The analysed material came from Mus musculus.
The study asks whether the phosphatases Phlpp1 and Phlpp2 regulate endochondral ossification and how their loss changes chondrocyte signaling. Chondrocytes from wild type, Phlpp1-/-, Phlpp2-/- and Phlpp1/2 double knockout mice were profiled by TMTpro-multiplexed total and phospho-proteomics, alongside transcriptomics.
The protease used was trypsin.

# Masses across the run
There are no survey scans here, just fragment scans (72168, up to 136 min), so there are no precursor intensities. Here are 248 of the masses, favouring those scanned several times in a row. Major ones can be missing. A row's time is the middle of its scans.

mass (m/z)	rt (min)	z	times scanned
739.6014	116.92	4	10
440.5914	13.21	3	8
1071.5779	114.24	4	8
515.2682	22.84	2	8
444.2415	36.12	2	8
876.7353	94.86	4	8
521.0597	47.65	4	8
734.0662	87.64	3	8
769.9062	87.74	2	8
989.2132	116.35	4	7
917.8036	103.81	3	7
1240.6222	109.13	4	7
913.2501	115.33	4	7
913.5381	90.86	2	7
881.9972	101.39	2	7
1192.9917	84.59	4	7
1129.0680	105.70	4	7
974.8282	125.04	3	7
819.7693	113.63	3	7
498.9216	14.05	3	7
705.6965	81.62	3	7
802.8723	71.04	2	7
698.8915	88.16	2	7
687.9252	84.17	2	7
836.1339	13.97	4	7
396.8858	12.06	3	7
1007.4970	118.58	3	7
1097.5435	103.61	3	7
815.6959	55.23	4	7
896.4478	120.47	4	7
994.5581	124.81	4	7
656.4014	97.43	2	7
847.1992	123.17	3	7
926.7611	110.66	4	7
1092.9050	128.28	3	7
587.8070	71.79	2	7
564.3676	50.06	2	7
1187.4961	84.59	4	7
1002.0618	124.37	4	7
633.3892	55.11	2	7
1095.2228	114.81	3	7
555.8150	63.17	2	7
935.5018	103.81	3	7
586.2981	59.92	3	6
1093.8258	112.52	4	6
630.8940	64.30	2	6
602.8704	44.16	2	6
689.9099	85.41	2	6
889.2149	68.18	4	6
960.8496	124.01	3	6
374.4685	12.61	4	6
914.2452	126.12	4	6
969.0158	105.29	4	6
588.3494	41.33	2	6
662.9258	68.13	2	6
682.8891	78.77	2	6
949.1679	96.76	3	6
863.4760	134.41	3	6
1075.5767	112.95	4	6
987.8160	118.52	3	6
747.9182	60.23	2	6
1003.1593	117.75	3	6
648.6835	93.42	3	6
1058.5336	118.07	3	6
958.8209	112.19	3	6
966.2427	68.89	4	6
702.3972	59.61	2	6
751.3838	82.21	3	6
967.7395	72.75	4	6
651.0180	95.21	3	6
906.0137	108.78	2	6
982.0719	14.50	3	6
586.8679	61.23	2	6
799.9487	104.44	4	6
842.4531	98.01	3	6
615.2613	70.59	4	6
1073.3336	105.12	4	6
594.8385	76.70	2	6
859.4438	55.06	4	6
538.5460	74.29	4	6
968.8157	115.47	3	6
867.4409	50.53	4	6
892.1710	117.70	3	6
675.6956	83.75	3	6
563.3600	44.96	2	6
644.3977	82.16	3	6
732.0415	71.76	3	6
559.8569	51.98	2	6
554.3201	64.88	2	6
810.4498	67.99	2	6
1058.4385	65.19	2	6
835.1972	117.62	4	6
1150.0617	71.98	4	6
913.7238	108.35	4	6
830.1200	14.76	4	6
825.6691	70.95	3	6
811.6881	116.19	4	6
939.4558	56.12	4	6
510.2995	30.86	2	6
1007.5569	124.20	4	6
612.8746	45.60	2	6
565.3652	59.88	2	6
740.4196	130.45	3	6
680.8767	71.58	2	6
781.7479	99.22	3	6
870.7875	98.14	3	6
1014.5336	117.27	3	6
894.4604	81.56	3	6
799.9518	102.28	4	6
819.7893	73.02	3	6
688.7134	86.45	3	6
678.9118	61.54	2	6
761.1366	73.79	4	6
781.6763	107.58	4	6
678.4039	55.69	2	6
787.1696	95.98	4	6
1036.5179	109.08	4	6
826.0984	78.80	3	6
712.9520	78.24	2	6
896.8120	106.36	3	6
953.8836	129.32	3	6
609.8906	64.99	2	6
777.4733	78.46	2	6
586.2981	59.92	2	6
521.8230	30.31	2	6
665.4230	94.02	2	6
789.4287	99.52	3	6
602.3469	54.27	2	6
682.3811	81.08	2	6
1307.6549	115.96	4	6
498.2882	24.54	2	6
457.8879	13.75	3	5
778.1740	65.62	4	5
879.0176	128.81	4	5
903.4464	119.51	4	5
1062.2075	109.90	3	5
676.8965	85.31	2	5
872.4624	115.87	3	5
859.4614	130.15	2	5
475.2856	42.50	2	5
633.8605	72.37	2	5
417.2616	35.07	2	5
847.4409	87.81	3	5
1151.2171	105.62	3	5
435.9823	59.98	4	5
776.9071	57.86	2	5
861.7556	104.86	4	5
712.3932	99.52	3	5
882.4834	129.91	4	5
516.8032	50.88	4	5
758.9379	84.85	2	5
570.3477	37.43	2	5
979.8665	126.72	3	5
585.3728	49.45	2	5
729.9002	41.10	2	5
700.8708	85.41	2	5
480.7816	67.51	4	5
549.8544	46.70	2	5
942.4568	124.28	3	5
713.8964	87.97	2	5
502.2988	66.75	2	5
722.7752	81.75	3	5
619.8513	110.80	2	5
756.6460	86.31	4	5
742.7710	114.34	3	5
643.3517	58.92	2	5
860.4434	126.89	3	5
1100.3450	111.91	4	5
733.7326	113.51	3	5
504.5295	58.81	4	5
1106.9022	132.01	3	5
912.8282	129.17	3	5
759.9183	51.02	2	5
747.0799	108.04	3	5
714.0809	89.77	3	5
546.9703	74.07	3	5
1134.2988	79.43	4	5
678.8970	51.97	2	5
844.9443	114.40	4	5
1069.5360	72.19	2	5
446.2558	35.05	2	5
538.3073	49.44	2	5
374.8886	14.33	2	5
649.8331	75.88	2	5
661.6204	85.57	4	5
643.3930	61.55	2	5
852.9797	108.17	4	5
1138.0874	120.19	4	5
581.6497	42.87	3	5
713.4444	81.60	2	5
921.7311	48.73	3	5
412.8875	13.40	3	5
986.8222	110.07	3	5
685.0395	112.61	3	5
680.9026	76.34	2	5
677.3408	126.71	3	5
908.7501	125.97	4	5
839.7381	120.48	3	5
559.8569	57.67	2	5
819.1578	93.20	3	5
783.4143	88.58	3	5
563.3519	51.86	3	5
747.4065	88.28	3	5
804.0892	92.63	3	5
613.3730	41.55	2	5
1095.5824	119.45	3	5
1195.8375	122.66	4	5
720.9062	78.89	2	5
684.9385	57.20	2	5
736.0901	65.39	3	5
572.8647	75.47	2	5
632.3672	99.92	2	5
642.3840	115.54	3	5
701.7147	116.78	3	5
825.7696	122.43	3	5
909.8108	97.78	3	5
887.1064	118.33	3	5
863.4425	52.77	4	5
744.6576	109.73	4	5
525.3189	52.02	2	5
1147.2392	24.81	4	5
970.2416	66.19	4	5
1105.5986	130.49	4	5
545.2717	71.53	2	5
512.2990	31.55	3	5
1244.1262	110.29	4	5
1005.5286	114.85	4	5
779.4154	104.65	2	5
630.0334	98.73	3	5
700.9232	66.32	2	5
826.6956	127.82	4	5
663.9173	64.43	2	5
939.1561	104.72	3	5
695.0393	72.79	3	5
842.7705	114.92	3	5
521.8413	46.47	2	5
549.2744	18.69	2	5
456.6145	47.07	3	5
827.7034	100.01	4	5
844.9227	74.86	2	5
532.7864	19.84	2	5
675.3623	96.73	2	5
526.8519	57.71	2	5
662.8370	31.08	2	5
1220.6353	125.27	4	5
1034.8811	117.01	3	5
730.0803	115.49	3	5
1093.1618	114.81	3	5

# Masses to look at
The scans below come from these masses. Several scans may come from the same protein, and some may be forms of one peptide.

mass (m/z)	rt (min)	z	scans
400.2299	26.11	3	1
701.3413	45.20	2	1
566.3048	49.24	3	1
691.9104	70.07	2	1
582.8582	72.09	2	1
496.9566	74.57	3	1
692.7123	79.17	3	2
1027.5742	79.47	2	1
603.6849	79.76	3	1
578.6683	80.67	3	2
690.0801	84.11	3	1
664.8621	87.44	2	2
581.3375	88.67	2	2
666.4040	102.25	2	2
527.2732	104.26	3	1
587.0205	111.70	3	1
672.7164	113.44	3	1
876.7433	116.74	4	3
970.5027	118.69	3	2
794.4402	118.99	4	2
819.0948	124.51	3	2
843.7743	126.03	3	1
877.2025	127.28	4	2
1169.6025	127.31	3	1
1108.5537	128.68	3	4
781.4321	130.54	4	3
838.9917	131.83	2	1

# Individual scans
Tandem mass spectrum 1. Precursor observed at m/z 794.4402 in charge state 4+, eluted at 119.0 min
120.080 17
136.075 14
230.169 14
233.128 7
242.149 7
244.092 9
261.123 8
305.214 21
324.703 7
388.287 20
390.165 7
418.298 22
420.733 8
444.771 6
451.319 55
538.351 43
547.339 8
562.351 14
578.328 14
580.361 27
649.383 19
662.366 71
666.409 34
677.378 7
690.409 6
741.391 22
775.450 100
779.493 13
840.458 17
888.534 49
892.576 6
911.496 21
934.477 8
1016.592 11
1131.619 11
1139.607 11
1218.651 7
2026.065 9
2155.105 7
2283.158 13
Match: [TMTpro]-LEDLLQDSMDEK[TMTpro]EQLIQSK[TMTpro] (confidence 0.99)
Fragment matches: 775.450 b(4); 662.366 b(3); 451.319 y(1); 888.534 b(5); 538.351 y(2); 666.409 y(3); 418.298 b(1); 305.214 whole tag; 649.383 y(3)-NH3; 562.351 EK[TMTpro] internal; 779.493 y(4); 2283.158 b(14); 1131.619 b(7); 1016.592 b(6); 244.092 QD internal; 2026.065 b(12); 547.339 b(2); 677.378 DEK[TMTpro] internal; 1218.651 b(8); 242.149 LQ internal; 2155.105 b(13); 324.703 y(3)-H2O^2; 690.409 K[TMTpro]EQ internal; 892.576 y(5)

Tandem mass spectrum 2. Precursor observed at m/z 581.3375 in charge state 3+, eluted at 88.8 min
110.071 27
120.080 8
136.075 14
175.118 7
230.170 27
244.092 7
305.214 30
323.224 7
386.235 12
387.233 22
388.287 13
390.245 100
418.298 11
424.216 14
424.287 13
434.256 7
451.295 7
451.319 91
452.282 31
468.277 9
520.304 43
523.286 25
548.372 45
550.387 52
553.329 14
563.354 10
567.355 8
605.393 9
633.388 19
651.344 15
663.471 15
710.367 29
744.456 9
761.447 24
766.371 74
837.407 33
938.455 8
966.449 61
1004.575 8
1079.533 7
Match: [TMTpro]-SMQDAELLVK[TMTpro] (confidence 0.99)
Fragment matches: 451.319 y(1); 766.371 b(4); 966.449 b(6); 550.387 y(2); 837.407 b(5); 305.214 whole tag; 523.286 b(2); 663.471 y(3); 651.344 b(3); 938.455 a(6); 1079.533 b(7)

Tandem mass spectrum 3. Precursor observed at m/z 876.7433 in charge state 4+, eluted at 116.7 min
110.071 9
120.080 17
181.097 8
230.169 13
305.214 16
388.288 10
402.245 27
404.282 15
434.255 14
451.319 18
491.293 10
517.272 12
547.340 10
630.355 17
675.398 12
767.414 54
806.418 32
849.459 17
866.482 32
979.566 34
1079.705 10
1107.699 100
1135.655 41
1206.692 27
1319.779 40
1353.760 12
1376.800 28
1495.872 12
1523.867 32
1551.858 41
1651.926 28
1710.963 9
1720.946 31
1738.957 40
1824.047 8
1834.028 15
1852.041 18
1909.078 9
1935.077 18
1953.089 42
Match: [TMTpro]-ELQK[TMTpro]PDGFQSLTPTFAGVLVHIDNLR (confidence 0.99)
Fragment matches: 1107.699 b(4); 767.414 y(6); 1953.089 b(12); 1551.858 y(14); 1135.655 y(10); 1319.779 b(6); 1738.957 b(10); 979.566 y(8); 866.482 y(7); 1523.867 b(8); 1720.946 b(10)-H2O; 1651.926 b(9); 1376.800 b(7); 402.245 y(3); 1206.692 y(11); 1935.077 b(12)-H2O; 1852.041 b(11); 120.080 immonium F; 849.459 y(7)-NH3; 630.355 y(5); 305.214 whole tag; 1834.028 b(11)-H2O; 434.255 b(1); 1495.872 a(8); 1353.760 y(12); 675.398 b(3); 517.272 y(4); 547.340 b(2); 1079.705 a(4); 110.071 immonium H; 1710.963 a(10); 1824.047 a(11)

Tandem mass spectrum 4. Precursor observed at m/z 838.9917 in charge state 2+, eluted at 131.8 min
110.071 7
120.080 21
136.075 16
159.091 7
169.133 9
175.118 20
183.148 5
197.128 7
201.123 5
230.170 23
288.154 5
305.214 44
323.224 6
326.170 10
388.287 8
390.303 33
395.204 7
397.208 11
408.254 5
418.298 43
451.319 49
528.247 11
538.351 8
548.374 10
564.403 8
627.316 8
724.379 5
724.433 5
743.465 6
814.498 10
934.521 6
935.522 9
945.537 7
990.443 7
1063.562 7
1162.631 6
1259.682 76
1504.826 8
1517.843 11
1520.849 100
Match: [TMTpro]-LPVEAMVTILMR (confidence 0.99)
Fragment matches: 1259.682 y(11); 305.214 whole tag; 418.298 b(1); 390.303 a(1); 175.118 y(1); 397.208 PVEA internal; 528.247 PVEAM internal; 814.498 b(5); 326.170 PVE internal; 627.316 PVEAMV internal; 945.537 b(6); 1063.562 y(9); 743.465 b(4); 1162.631 y(10); 934.521 y(8)

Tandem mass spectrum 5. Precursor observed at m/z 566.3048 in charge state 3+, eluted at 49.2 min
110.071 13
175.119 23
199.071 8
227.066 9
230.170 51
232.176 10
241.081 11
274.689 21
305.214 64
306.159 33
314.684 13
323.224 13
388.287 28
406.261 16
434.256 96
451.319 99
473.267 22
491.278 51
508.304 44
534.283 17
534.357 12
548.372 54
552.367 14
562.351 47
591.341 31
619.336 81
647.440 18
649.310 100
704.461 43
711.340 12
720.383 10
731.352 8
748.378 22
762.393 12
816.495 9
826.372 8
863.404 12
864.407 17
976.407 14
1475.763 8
Match: [TMTpro]-NDDITDGNPK[TMTpro] (confidence 0.99)
Fragment matches: 649.310 b(3); 451.319 y(1); 305.214 whole tag; 548.372 y(2); 274.689 y(2)^2; 534.283 b(2); 762.393 b(4)

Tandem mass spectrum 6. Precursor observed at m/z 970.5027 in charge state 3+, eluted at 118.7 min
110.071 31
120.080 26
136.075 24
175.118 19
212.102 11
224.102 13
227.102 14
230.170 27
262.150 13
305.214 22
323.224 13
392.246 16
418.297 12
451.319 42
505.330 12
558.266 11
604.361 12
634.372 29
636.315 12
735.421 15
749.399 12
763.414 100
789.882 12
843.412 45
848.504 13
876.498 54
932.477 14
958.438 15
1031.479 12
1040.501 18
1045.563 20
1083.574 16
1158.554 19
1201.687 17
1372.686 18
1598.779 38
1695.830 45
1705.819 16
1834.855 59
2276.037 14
Match: [TMTpro]-SLEELPSGPPPETLSLDWVYGYR (confidence 0.99)
Fragment matches: 763.414 b(4); 876.498 b(5); 1695.830 y(14); 843.412 y(6); 1598.779 y(13); 634.372 b(3); 136.075 immonium Y; 305.214 whole tag; 175.118 y(1); 1158.554 y(9); 1372.686 y(11); 392.246 b(1); 735.421 a(4); 958.438 y(7); 227.102 PE internal; 848.504 a(5); 505.330 b(2); 558.266 y(4)

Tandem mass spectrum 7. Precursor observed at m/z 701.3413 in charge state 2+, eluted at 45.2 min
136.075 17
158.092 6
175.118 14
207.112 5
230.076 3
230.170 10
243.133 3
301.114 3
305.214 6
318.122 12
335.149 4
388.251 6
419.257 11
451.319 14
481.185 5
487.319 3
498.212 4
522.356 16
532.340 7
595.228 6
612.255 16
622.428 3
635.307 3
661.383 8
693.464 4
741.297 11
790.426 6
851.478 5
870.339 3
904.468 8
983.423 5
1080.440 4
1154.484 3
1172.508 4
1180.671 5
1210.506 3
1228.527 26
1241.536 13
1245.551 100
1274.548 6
Match: [TMTpro]-NLEENYC[Carbamidomethyl]R (confidence 0.99)
Fragment matches: 136.075 immonium Y; 612.255 y(4); 175.118 y(1); 318.122 y(2)-NH3; 741.297 y(5); 419.257 b(1); 661.383 b(3); 904.468 b(5); 532.340 b(2); 595.228 y(4)-NH3; 305.214 whole tag; 790.426 b(4); 158.092 y(1)-NH3; 481.185 y(3)-NH3; 983.423 y(7); 335.149 y(2); 498.212 y(3); 870.339 y(6)

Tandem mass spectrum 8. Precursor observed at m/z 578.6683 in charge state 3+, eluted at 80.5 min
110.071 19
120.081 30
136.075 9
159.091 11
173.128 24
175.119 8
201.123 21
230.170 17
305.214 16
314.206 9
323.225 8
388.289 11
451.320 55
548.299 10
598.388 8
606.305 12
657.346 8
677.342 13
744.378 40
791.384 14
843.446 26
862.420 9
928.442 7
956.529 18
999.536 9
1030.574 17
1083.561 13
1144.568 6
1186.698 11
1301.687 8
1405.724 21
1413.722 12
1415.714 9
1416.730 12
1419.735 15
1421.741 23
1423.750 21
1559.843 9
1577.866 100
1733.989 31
Match: [TMTpro]-QDLATLDVTK[TMTpro] plus a sodium ion in place of a proton (+21.982 Da), site not determined (confidence 0.30)
Fragment matches: 451.320 y(1); 1733.989 p; 305.214 whole tag; 1083.561 b(7); 1186.698 y(8); 548.299 b(2)

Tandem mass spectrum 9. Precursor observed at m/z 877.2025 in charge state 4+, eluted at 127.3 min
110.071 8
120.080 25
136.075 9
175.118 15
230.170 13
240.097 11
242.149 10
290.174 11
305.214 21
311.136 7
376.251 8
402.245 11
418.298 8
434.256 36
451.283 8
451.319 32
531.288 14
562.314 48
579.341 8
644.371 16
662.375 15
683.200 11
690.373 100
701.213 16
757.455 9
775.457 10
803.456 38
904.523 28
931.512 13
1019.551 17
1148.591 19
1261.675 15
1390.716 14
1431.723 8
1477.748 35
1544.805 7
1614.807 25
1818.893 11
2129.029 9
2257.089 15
Match: [TMTpro]-EQQLQSTLQQAQGFHSEIEDFLLELNR (confidence 0.99)
Fragment matches: 690.373 b(3); 562.314 b(2); 803.456 b(4); 434.256 b(1); 1477.748 y(12); 904.523 y(7); 120.080 immonium F; 1614.807 y(13); 305.214 whole tag; 1148.591 y(9); 1019.551 y(8); 644.371 y(5); 175.118 y(1); 1261.675 y(10); 2257.089 y(19)-NH3; 662.375 a(3); 1390.716 y(11); 531.288 y(4); 931.512 b(5); 402.245 y(3); 1818.893 y(15); 242.149 QL internal; 775.457 a(4); 757.455 y(6); 2129.029 y(18)-NH3; 1431.723 b(22)^2; 110.071 immonium H

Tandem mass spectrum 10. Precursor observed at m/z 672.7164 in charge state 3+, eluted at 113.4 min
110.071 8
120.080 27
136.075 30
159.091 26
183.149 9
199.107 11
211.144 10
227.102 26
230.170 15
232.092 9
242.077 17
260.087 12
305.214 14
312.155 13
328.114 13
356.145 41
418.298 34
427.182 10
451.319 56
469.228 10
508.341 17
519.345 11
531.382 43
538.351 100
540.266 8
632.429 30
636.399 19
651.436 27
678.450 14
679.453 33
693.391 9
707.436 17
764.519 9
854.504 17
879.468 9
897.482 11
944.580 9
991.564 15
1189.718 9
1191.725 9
Match: QSPLITAWPEELISK[TMTpro] (confidence 0.90)
Fragment matches: 538.351 y(2); 451.319 y(1); 356.145 PEE internal; 651.436 y(3); 159.091 immonium W; 305.214 whole tag; 897.482 b(8); 469.228 PEEL internal; 693.391 b(7)-H2O; 879.468 b(8)-H2O; 764.519 y(4)

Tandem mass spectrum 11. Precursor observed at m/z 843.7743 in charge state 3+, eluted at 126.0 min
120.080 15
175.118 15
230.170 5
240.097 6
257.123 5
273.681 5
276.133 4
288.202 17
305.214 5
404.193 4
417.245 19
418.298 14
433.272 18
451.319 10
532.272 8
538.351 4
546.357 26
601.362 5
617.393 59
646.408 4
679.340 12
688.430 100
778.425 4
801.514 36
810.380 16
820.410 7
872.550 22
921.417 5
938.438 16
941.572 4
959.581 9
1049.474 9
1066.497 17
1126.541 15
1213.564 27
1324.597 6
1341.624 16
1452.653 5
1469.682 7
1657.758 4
Match: [TMTpro]-LQAALASTQQFQQMFDELR (confidence 0.99)
Fragment matches: 688.430 b(4); 617.393 b(3); 801.514 b(5); 1213.564 y(9); 546.357 b(2); 872.550 b(6); 417.245 y(3); 1066.497 y(8); 288.202 y(2); 810.380 y(6); 938.438 y(7); 1341.624 y(10); 175.118 y(1); 120.080 immonium F; 418.298 b(1); 679.340 y(5); 1049.474 y(8)-NH3; 959.581 b(7); 532.272 y(4); 1469.682 y(11); 1324.597 y(10)-NH3; 921.417 y(7)-NH3; 305.214 whole tag; 257.123 QQ internal; 1452.653 y(11)-NH3; 404.193 QQF internal; 1657.758 y(13); 941.572 b(7)-H2O; 276.133 QF internal

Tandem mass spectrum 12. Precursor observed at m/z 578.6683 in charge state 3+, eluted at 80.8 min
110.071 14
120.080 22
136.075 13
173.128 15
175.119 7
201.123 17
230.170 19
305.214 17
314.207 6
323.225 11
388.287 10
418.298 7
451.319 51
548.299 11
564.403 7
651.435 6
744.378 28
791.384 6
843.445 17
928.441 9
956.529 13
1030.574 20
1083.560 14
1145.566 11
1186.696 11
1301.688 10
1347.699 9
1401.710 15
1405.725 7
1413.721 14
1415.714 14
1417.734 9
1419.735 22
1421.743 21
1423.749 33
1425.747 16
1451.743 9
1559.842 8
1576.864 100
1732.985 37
Match: [TMTpro]-QDLATLDVTK[TMTpro] plus a sodium ion in place of a proton (+21.982 Da), site not determined (confidence 0.25)
Fragment matches: 451.319 y(1); 305.214 whole tag; 1083.560 b(7); 548.299 b(2); 1186.696 y(8); 651.435 y(3)

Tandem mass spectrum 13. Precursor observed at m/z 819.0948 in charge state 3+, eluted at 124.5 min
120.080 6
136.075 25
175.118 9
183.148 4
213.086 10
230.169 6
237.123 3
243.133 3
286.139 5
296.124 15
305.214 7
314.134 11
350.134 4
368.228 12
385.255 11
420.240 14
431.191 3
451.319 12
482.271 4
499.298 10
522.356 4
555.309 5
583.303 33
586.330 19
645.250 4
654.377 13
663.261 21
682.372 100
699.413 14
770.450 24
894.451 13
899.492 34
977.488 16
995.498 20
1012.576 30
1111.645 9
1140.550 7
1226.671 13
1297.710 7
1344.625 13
Match: [TMTpro]-DYVPDTYADVIEALSNPIR (confidence 0.99)
Fragment matches: 682.372 b(3); 899.492 y(8); 583.303 b(2); 1012.576 y(9); 136.075 immonium Y; 770.450 y(7); 663.261 PDTYAD internal; 995.498 b(6); 586.330 y(5); 977.488 b(6)-H2O; 296.124 PDT-H2O internal; 699.413 y(6); 420.240 b(1); 894.451 b(5); 654.377 a(3); 1226.671 y(11); 1344.625 b(9); 368.228 y(3)-NH3; 314.134 PDT internal; 385.255 y(3); 213.086 PD internal; 499.298 y(4); 1111.645 y(10); 175.118 y(1); 1297.710 y(12); 305.214 whole tag; 1140.550 b(7)-H2O; 555.309 a(2); 286.139 ADV internal; 482.271 y(4)-NH3; 350.134 YAD internal; 243.133 IE internal

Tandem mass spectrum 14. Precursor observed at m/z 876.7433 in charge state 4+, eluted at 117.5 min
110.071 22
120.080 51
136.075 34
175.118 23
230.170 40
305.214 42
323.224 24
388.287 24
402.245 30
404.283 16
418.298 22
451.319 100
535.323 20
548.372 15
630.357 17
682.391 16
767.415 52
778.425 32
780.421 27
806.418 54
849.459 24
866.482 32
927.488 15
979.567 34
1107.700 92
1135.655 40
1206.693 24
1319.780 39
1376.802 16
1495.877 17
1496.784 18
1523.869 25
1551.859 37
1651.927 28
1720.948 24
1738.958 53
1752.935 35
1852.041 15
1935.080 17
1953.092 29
The same precursor as scan 3. The peaks in common include scan 3's y(3), y(5), y(6), y(7), y(8), y(10), y(11) and y(14).
Match: [TMTpro]-ELQK[TMTpro]PDGFQSLTPTFAGVLVHIDNLR (confidence 0.95)
Fragment matches: 1107.700 b(4); 1738.958 b(10); 767.415 y(6); 120.080 immonium F; 305.214 whole tag; 1135.655 y(10); 1319.780 b(6); 1551.859 y(14); 979.567 y(8); 866.482 y(7); 402.245 y(3); 1953.092 b(12); 1651.927 b(9); 1523.869 b(8); 1720.948 b(10)-H2O; 849.459 y(7)-NH3; 1206.693 y(11); 175.118 y(1); 110.071 immonium H; 1495.877 a(8); 630.357 y(5); 1935.080 b(12)-H2O; 1376.802 b(7); 1852.041 b(11)

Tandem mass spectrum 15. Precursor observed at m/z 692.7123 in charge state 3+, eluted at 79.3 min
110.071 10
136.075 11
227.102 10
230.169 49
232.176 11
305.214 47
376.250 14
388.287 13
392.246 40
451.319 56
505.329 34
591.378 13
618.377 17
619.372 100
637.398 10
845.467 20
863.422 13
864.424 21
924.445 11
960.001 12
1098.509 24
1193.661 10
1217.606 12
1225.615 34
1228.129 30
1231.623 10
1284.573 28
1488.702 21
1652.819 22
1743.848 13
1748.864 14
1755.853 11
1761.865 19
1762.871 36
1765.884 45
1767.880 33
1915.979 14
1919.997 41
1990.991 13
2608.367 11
Match: [TMTpro]-AIEINPDSAQPYK[TMTpro] + a sodium ion in place of a proton (+21.982 Da) (site open) (confidence 0.40)
Fragment matches: 451.319 y(1); 305.214 whole tag; 618.377 b(3); 376.250 b(1); 136.075 immonium Y; 1231.623 y(8)

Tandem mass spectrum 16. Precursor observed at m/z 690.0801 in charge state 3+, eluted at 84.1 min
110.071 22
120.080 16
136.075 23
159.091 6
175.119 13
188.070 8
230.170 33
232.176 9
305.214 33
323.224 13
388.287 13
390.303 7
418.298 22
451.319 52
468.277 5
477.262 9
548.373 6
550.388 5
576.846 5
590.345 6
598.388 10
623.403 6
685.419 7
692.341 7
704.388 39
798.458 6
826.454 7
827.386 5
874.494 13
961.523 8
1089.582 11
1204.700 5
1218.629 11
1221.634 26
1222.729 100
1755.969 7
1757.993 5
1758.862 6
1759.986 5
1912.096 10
Match: [TMTpro]-LK[TMTpro]EFQESFK[TMTpro] (confidence 0.99)
Fragment matches: 451.319 y(1); 305.214 whole tag; 418.298 b(1); 120.080 immonium F; 1089.582 y(6); 1218.629 y(7); 598.388 y(2); 390.303 a(1); 685.419 y(3)

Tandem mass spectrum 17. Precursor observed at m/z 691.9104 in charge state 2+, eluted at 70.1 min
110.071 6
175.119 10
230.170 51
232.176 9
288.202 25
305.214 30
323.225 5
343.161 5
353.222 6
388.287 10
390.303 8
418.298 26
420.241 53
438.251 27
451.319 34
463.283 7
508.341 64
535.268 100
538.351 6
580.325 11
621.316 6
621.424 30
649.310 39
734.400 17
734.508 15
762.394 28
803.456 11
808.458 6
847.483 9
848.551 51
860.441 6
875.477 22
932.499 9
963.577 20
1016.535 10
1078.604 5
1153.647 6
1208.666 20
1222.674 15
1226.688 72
Match: [TMTpro]-DN[Deamidated]NLLGK[TMTpro] (confidence 0.99)
Fragment matches: 535.268 b(2); 508.341 y(2); 420.241 b(1); 848.551 y(5); 649.310 b(3); 451.319 y(1); 305.214 whole tag; 621.424 y(3); 762.394 b(4); 875.477 b(5); 963.577 y(6); 734.400 a(4); 734.508 y(4); 847.483 a(5); 932.499 b(6); 621.316 a(3); 343.161 N[Deamidated]NL internal

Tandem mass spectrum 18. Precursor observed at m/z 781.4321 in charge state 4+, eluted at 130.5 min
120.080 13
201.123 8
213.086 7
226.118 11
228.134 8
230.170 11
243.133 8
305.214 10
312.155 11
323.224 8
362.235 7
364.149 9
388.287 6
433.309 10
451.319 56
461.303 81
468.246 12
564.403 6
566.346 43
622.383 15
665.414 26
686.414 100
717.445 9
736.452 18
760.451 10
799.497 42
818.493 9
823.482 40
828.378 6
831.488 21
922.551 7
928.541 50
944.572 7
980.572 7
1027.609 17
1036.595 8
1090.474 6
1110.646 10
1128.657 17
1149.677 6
Match: [TMTpro]-GVPQIEVTFDIDANGILNVSAVDK[TMTpro] (confidence 0.90)
Fragment matches: 686.414 b(4); 461.303 b(2); 451.319 y(1); 928.541 b(6); 566.346 y(2); 799.497 b(5); 823.482 y(5); 665.414 y(3); 736.452 y(4); 1027.609 b(7); 1128.657 b(8); 120.080 immonium F; 468.246 PQIE internal; 226.118 PQ internal; 1110.646 b(8)-H2O; 433.309 a(2); 305.214 whole tag; 364.149 TFD internal; 1036.595 y(7); 201.123 VT internal; 228.134 LN internal; 243.133 IE internal; 362.235 b(1); 922.551 y(6); 1149.677 y(8)

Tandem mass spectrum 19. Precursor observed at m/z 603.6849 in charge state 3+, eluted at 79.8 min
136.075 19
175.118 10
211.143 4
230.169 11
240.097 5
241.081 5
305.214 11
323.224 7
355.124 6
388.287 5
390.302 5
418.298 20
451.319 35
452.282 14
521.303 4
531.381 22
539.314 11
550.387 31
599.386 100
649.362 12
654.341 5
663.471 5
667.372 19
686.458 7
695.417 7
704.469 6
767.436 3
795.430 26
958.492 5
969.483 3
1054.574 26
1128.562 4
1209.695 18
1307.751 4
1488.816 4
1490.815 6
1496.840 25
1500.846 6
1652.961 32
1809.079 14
Match: [TMTpro]-FSQQYSTIVK[TMTpro] (confidence 0.99)
Fragment matches: 451.319 y(1); 550.387 y(2); 795.430 b(4); 667.372 b(3); 136.075 immonium Y; 452.282 b(1); 649.362 b(3)-H2O; 305.214 whole tag; 539.314 b(2); 663.471 y(3); 958.492 b(5); 1128.562 b(7)-H2O; 521.303 b(2)-H2O; 767.436 a(4)

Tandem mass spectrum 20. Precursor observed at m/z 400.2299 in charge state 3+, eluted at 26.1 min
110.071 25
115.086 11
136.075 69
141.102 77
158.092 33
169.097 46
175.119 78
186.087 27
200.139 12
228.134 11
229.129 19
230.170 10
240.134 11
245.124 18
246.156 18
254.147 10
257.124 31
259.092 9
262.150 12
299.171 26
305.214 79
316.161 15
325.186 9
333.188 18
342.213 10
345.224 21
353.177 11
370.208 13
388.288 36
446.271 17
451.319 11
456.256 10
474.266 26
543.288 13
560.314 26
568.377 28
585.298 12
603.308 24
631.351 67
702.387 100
Match: no reliable match

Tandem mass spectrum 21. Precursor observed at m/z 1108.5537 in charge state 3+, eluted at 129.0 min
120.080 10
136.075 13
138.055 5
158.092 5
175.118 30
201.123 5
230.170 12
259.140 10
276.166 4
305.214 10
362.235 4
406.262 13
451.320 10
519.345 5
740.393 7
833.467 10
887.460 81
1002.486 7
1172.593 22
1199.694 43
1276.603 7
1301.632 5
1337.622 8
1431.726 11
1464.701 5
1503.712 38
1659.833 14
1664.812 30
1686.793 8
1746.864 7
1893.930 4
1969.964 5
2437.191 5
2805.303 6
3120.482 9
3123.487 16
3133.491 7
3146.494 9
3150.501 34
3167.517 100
Match: [TMTpro]-TLSSSTQASIEIDSLYEGIDFYTSITR with a sodium ion in place of a proton (+21.982 Da) (unlocalised) (confidence 0.90)
Fragment matches: 887.460 y(7); 175.118 y(1); 1664.812 y(14); 1172.593 y(10); 1659.833 b(13); 136.075 immonium Y; 406.262 b(1); 1431.726 b(11); 120.080 immonium F; 305.214 whole tag; 259.140 y(2)-NH3; 1746.864 b(14); 1002.486 y(8); 740.393 y(6); 2805.303 y(25); 519.345 b(2); 1464.701 y(12); 2437.191 b(20); 201.123 LS internal; 1301.632 y(11); 158.092 y(1)-NH3; 276.166 y(2)

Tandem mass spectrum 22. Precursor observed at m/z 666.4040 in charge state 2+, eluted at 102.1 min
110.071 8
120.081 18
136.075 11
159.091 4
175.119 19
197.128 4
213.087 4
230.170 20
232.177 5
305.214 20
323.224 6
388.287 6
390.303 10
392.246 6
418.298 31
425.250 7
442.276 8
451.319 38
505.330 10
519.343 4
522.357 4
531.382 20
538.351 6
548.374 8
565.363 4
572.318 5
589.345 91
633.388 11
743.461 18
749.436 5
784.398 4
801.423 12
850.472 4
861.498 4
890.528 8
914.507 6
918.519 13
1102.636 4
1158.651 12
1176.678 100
Match: [TMTpro]-LIPDFPVAR (confidence 0.99)
Fragment matches: 589.345 y(5); 418.298 b(1); 305.214 whole tag; 531.382 b(2); 175.119 y(1); 120.081 immonium F; 743.461 b(4); 801.423 y(7); 390.303 a(1); 442.276 y(4); 890.528 b(5); 425.250 y(4)-NH3; 914.507 y(8); 572.318 y(5)-NH3; 197.128 PV internal; 784.398 y(7)-NH3; 213.087 PD internal

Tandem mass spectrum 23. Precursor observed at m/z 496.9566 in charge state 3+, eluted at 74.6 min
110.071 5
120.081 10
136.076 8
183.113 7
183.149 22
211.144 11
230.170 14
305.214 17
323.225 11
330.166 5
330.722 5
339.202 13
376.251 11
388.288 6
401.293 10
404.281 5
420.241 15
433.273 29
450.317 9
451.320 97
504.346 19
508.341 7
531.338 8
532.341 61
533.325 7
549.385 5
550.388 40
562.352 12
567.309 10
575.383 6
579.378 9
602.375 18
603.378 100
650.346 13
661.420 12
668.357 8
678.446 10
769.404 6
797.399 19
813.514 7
Match: [TMTpro]-DFTELQK[TMTpro] (confidence 0.99)
Fragment matches: 451.320 y(1); 797.399 b(4); 305.214 whole tag; 420.241 b(1); 650.346 b(3)-H2O; 562.352 y(2)-NH3; 120.081 immonium F; 567.309 b(2); 579.378 y(2); 668.357 b(3); 769.404 a(4)
Probably co-isolated: [TMTpro]-AGVAPLQVK[TMTpro] [z=3] - 433.273 b(2); 532.341 b(3); 550.388 y(2); 603.378 b(4); 678.446 y(3); 813.514 b(6)

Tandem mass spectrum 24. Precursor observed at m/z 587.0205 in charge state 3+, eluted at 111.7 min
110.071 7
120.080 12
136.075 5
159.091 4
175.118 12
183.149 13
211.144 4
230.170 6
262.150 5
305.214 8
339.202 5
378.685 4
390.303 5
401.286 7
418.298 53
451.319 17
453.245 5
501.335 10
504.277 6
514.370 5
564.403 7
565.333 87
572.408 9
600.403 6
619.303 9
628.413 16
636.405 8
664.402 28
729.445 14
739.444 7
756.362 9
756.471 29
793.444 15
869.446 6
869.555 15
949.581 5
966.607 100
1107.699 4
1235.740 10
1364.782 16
Match: [TMTpro]-LM[Oxidation]VEPLQNILIR (confidence 0.99)
Fragment matches: 966.607 y(8); 565.333 b(2); 418.298 b(1); 756.471 y(6); 664.402 b(3); 628.413 y(5); 793.444 b(4); 869.555 y(7); 729.445 b(4)-CH4SO; 183.149 PL-CO internal; 175.118 y(1); 501.335 b(2)-CH4SO; 636.405 a(3); 305.214 whole tag; 401.286 y(3); 739.444 y(6)-NH3; 600.403 b(3)-CH4SO; 339.202 PLQ internal; 949.581 y(8)-NH3; 390.303 a(1); 514.370 y(4); 453.245 PLQN internal; 211.144 PL internal
Probably co-isolated: [TMTpro]-K[TMTpro]QELEEILHDLESR [z=4] - 262.150 y(2); 504.277 y(4); 619.303 y(5); 756.362 y(6); 869.446 y(7); 1107.699 b(4)

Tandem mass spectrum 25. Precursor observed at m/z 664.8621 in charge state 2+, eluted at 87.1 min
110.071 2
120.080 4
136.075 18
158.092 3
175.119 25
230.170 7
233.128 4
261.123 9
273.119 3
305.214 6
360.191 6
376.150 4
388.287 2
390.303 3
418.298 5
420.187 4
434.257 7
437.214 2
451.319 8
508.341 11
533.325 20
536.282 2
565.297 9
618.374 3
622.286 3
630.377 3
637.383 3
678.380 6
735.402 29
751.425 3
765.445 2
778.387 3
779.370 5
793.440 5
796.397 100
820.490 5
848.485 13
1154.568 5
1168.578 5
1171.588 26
Match: [TMTpro]-IDPYVFDR (confidence 0.99)
Fragment matches: 796.397 y(6); 175.119 y(1); 533.325 b(2); 136.075 immonium Y; 261.123 PY internal; 360.191 PYV internal; 305.214 whole tag; 779.370 y(6)-NH3; 793.440 b(4); 418.298 b(1); 233.128 PY-CO internal; 376.150 DPY internal; 120.080 immonium F; 420.187 y(3)-NH3; 630.377 b(3); 273.119 y(2)-NH3; 622.286 PYVFD internal; 158.092 y(1)-NH3; 390.303 a(1); 778.387 y(6)-H2O; 765.445 a(4); 437.214 y(3); 536.282 y(4)
Probably co-isolated: [TMTpro]-EMLGLYTENEGK[TMTpro] [z=3] - 451.319 y(1); 508.341 y(2); 565.297 b(2); 637.383 y(3); 678.380 b(3); 735.402 b(4); 751.425 y(4); 848.485 b(5)

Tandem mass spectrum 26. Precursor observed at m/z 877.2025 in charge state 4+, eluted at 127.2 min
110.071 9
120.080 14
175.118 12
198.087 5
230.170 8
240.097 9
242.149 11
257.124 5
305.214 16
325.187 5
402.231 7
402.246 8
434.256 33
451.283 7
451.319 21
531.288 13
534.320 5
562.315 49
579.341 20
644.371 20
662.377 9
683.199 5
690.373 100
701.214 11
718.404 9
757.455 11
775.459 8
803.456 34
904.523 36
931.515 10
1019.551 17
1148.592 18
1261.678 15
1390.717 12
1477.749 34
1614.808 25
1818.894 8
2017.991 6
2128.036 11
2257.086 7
The same precursor as scan 9 and at about the same time. Shared peaks include that scan's y(7), y(8), y(9), y(10), y(11), y(12), y(13) and y(15).
Match: [TMTpro]-EQQLQSTLQQAQGFHSEIEDFLLELNR (confidence 0.99)
Fragment matches: 690.373 b(3); 562.315 b(2); 904.523 y(7); 803.456 b(4); 1477.749 y(12); 434.256 b(1); 1614.808 y(13); 644.371 y(5); 1148.592 y(9); 1019.551 y(8); 305.214 whole tag; 1261.678 y(10); 120.080 immonium F; 531.288 y(4); 1390.717 y(11); 175.118 y(1); 757.455 y(6); 242.149 QL internal; 2128.036 y(18)-H2O; 931.515 b(5); 110.071 immonium H; 662.377 a(3); 1818.894 y(15); 775.459 a(4); 402.246 y(3); 2257.086 y(19)-NH3; 2017.991 y(17); 257.124 QQ internal; 534.320 a(2)

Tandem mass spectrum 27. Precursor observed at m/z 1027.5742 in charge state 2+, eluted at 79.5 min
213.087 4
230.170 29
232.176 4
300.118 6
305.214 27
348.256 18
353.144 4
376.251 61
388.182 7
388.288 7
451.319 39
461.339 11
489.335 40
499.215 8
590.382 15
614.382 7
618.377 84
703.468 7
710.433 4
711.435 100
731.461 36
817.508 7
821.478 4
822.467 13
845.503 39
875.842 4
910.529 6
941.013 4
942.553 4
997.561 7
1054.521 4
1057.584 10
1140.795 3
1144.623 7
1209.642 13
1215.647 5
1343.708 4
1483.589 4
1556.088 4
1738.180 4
Match: [TMTpro]-AIEINPDSAQPYK[TMTpro] (confidence 0.99)
Fragment matches: 711.435 y(3); 618.377 b(3); 376.251 b(1); 489.335 b(2); 451.319 y(1); 845.503 b(5); 731.461 b(4); 305.214 whole tag; 348.256 a(1); 590.382 a(3); 1209.642 y(8); 822.467 y(4)-NH3; 461.339 a(2); 1057.584 b(7); 499.215 PDSAQ internal; 817.508 a(5); 997.561 y(6); 1144.623 b(8); 703.468 a(4); 614.382 y(2); 910.529 y(5); 300.118 PDS internal; 1215.647 b(9); 1343.708 b(10); 213.087 PD internal; 821.478 y(4)-H2O; 942.553 b(6)

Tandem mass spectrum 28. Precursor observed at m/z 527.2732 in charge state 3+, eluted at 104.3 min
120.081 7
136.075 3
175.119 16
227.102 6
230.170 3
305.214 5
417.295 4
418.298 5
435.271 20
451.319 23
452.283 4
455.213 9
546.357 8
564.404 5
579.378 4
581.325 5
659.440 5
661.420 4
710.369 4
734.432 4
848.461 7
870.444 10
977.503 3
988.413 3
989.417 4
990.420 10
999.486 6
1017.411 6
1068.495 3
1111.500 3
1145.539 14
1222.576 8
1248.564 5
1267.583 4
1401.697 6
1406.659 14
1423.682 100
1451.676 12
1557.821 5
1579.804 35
Match: [TMTpro]-FEELNADLFR with a sodium ion in place of a proton (+21.982 Da); the site is not settled (confidence 0.90)
Fragment matches: 1579.804 p; 435.271 y(3); 175.119 y(1); 1145.539 b(7); 120.081 immonium F; 848.461 y(7); 999.486 y(8); 581.325 b(2); 305.214 whole tag; 452.283 b(1); 1111.500 y(9)-NH3

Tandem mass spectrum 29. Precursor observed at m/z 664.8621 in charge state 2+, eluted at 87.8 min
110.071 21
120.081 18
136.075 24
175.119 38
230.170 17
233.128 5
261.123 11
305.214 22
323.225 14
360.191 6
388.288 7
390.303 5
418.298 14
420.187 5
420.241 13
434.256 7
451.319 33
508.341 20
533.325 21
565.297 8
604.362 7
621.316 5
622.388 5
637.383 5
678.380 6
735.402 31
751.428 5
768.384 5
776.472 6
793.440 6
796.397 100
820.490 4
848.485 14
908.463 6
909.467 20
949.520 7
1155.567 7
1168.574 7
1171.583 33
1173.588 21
Same precursor as scan 25. Recurring here: scan 25's b(1), b(2), b(4), y(1) and y(6).
Match: [TMTpro]-IDPYVFDR (confidence 0.90)
Fragment matches: 796.397 y(6); 175.119 y(1); 136.075 immonium Y; 305.214 whole tag; 533.325 b(2); 120.081 immonium F; 418.298 b(1); 360.191 PYV internal; 793.440 b(4); 390.303 a(1); 420.187 y(3)-NH3

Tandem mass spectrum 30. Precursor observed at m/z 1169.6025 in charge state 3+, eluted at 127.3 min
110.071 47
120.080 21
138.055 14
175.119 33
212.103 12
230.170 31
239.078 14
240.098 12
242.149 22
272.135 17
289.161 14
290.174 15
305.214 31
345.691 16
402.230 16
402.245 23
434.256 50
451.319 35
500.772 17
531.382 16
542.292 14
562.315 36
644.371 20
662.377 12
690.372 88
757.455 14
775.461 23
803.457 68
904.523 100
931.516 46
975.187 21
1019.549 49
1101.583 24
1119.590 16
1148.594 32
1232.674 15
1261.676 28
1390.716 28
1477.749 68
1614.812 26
Match: [TMTpro]-EQQLQSTLQQAQGFHSEIEDFLLELNR as its M+1 isotope (confidence 0.99)
Fragment matches: 904.523 y(7); 690.372 b(3); 1477.749 y(12); 803.457 b(4); 434.256 b(1); 1019.549 y(8); 110.071 immonium H; 931.516 b(5); 562.315 b(2); 175.119 y(1); 1148.594 y(9); 305.214 whole tag; 1390.716 y(11); 1261.676 y(10); 1614.812 y(13); 1101.583 b(7)-H2O; 775.461 a(4); 402.245 y(3); 242.149 QL internal; 120.080 immonium F; 644.371 y(5); 272.135 y(2)-NH3; 1119.590 b(7); 1232.674 b(8); 757.455 y(6); 289.161 y(2); 662.377 a(3)

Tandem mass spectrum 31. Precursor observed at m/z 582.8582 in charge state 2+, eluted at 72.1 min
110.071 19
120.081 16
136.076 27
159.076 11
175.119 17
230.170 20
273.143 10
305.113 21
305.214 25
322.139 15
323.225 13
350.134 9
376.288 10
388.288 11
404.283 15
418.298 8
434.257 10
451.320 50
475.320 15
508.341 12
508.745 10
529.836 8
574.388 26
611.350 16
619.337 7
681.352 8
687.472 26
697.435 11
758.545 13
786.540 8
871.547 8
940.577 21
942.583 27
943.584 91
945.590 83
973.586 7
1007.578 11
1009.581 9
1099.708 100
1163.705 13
Match: [TMTpro]-VAVLVM[Oxidation]GR (confidence 0.90)
Fragment matches: 574.388 b(3); 687.472 b(4); 305.214 whole tag; 175.119 y(1); 475.320 b(2); 404.283 b(1); 758.545 a(5); 697.435 y(7)-CH4SO; 376.288 a(1); 786.540 b(5)

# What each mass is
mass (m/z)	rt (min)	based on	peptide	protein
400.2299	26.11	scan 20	unknown	-
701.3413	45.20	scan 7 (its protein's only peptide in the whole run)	[TMTpro]-NLEENYC[Carbamidomethyl]R	Plg (rests on one peptide)
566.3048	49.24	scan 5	[TMTpro]-NDDITDGNPK[TMTpro]	Macf1 (or a close relative)
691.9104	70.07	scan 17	[TMTpro]-DN[Deamidated]NLLGK[TMTpro]	Hspa8 (or a close relative)
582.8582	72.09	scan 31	[TMTpro]-VAVLVM[Oxidation]GR	H6pd
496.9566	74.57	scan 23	[TMTpro]-DFTELQK[TMTpro]	Macf1
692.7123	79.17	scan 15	[TMTpro]-AIEINPDSAQPYK[TMTpro] plus a sodium ion in place of a proton (+21.982 Da), site not determined (only a guess)	St13, if the peptide is right
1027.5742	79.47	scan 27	[TMTpro]-AIEINPDSAQPYK[TMTpro]	St13
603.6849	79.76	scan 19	[TMTpro]-FSQQYSTIVK[TMTpro]	Macf1
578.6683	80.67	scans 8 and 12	[TMTpro]-QDLATLDVTK[TMTpro] + a sodium ion in place of a proton (+21.982 Da) (site open) (only a guess)	Eif2s3x (or a close relative), if the peptide is right
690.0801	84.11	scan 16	[TMTpro]-LK[TMTpro]EFQESFK[TMTpro]	Macf1
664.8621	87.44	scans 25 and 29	[TMTpro]-IDPYVFDR	Pla2g4a
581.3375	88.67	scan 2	[TMTpro]-SMQDAELLVK[TMTpro]	Macf1
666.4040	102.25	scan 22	[TMTpro]-LIPDFPVAR	Wrnip1
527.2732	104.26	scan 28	[TMTpro]-FEELNADLFR, carrying a sodium ion in place of a proton (+21.982 Da) at an undetermined site	Hspa8 (or a close relative)
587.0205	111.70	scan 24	[TMTpro]-LM[Oxidation]VEPLQNILIR	Cul2
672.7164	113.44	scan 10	QSPLITAWPEELISK[TMTpro]	H6pd
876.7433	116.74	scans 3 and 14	[TMTpro]-ELQK[TMTpro]PDGFQSLTPTFAGVLVHIDNLR	H6pd
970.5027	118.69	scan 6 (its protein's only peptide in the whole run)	[TMTpro]-SLEELPSGPPPETLSLDWVYGYR	Eml3 (rests on one peptide)
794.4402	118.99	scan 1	[TMTpro]-LEDLLQDSMDEK[TMTpro]EQLIQSK[TMTpro]	Macf1
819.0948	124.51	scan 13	[TMTpro]-DYVPDTYADVIEALSNPIR	Plcb1
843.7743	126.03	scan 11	[TMTpro]-LQAALASTQQFQQMFDELR	Macf1
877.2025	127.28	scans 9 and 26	[TMTpro]-EQQLQSTLQQAQGFHSEIEDFLLELNR	Macf1
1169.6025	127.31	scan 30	[TMTpro]-EQQLQSTLQQAQGFHSEIEDFLLELNR as its M+1 isotope	Macf1
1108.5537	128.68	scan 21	[TMTpro]-TLSSSTQASIEIDSLYEGIDFYTSITR with a sodium ion in place of a proton (+21.982 Da) (unlocalised)	Hspa8
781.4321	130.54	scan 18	[TMTpro]-GVPQIEVTFDIDANGILNVSAVDK[TMTpro]	Hspa8
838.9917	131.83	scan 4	[TMTpro]-LPVEAMVTILMR	Wrnip1

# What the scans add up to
- Scans 1, 2, 5, 9, 11, 16, 19, 23, 26 and 30: 8 peptides of Microtubule-actin cross-linking factor 1, isoforms 1/2/3/4 (Macf1, Q9QXZ0). These scans cover residues 158-167, 824-842, 1165-1174, 1339-1348, 4269-4275, 4752-4770, 4976-4984 and 6280-6306 of its 7354 residues. 1 of the peptides could also come from a close relative.
- Scans 3, 10, 14 and 31: 3 peptides of GDH/6PGL endoplasmic bifunctional protein (H6pd, Q8CFX1). These scans cover residues 320-345, 550-564 and 740-747 of its 789 residues.
- Scans 4 and 22: 2 peptides of ATPase WRNIP1 (Wrnip1, Q91XU0). These scans cover residues 122-130 and 375-386 of its 660 residues.
- Scans 17, 18, 21 and 28: 4 peptides of Heat shock cognate 71 kDa protein (Hspa8, P63017). These scans cover residues 273-299, 302-311, 452-458 and 470-493 of its 646 residues. 2 of the peptides could also come from a close relative.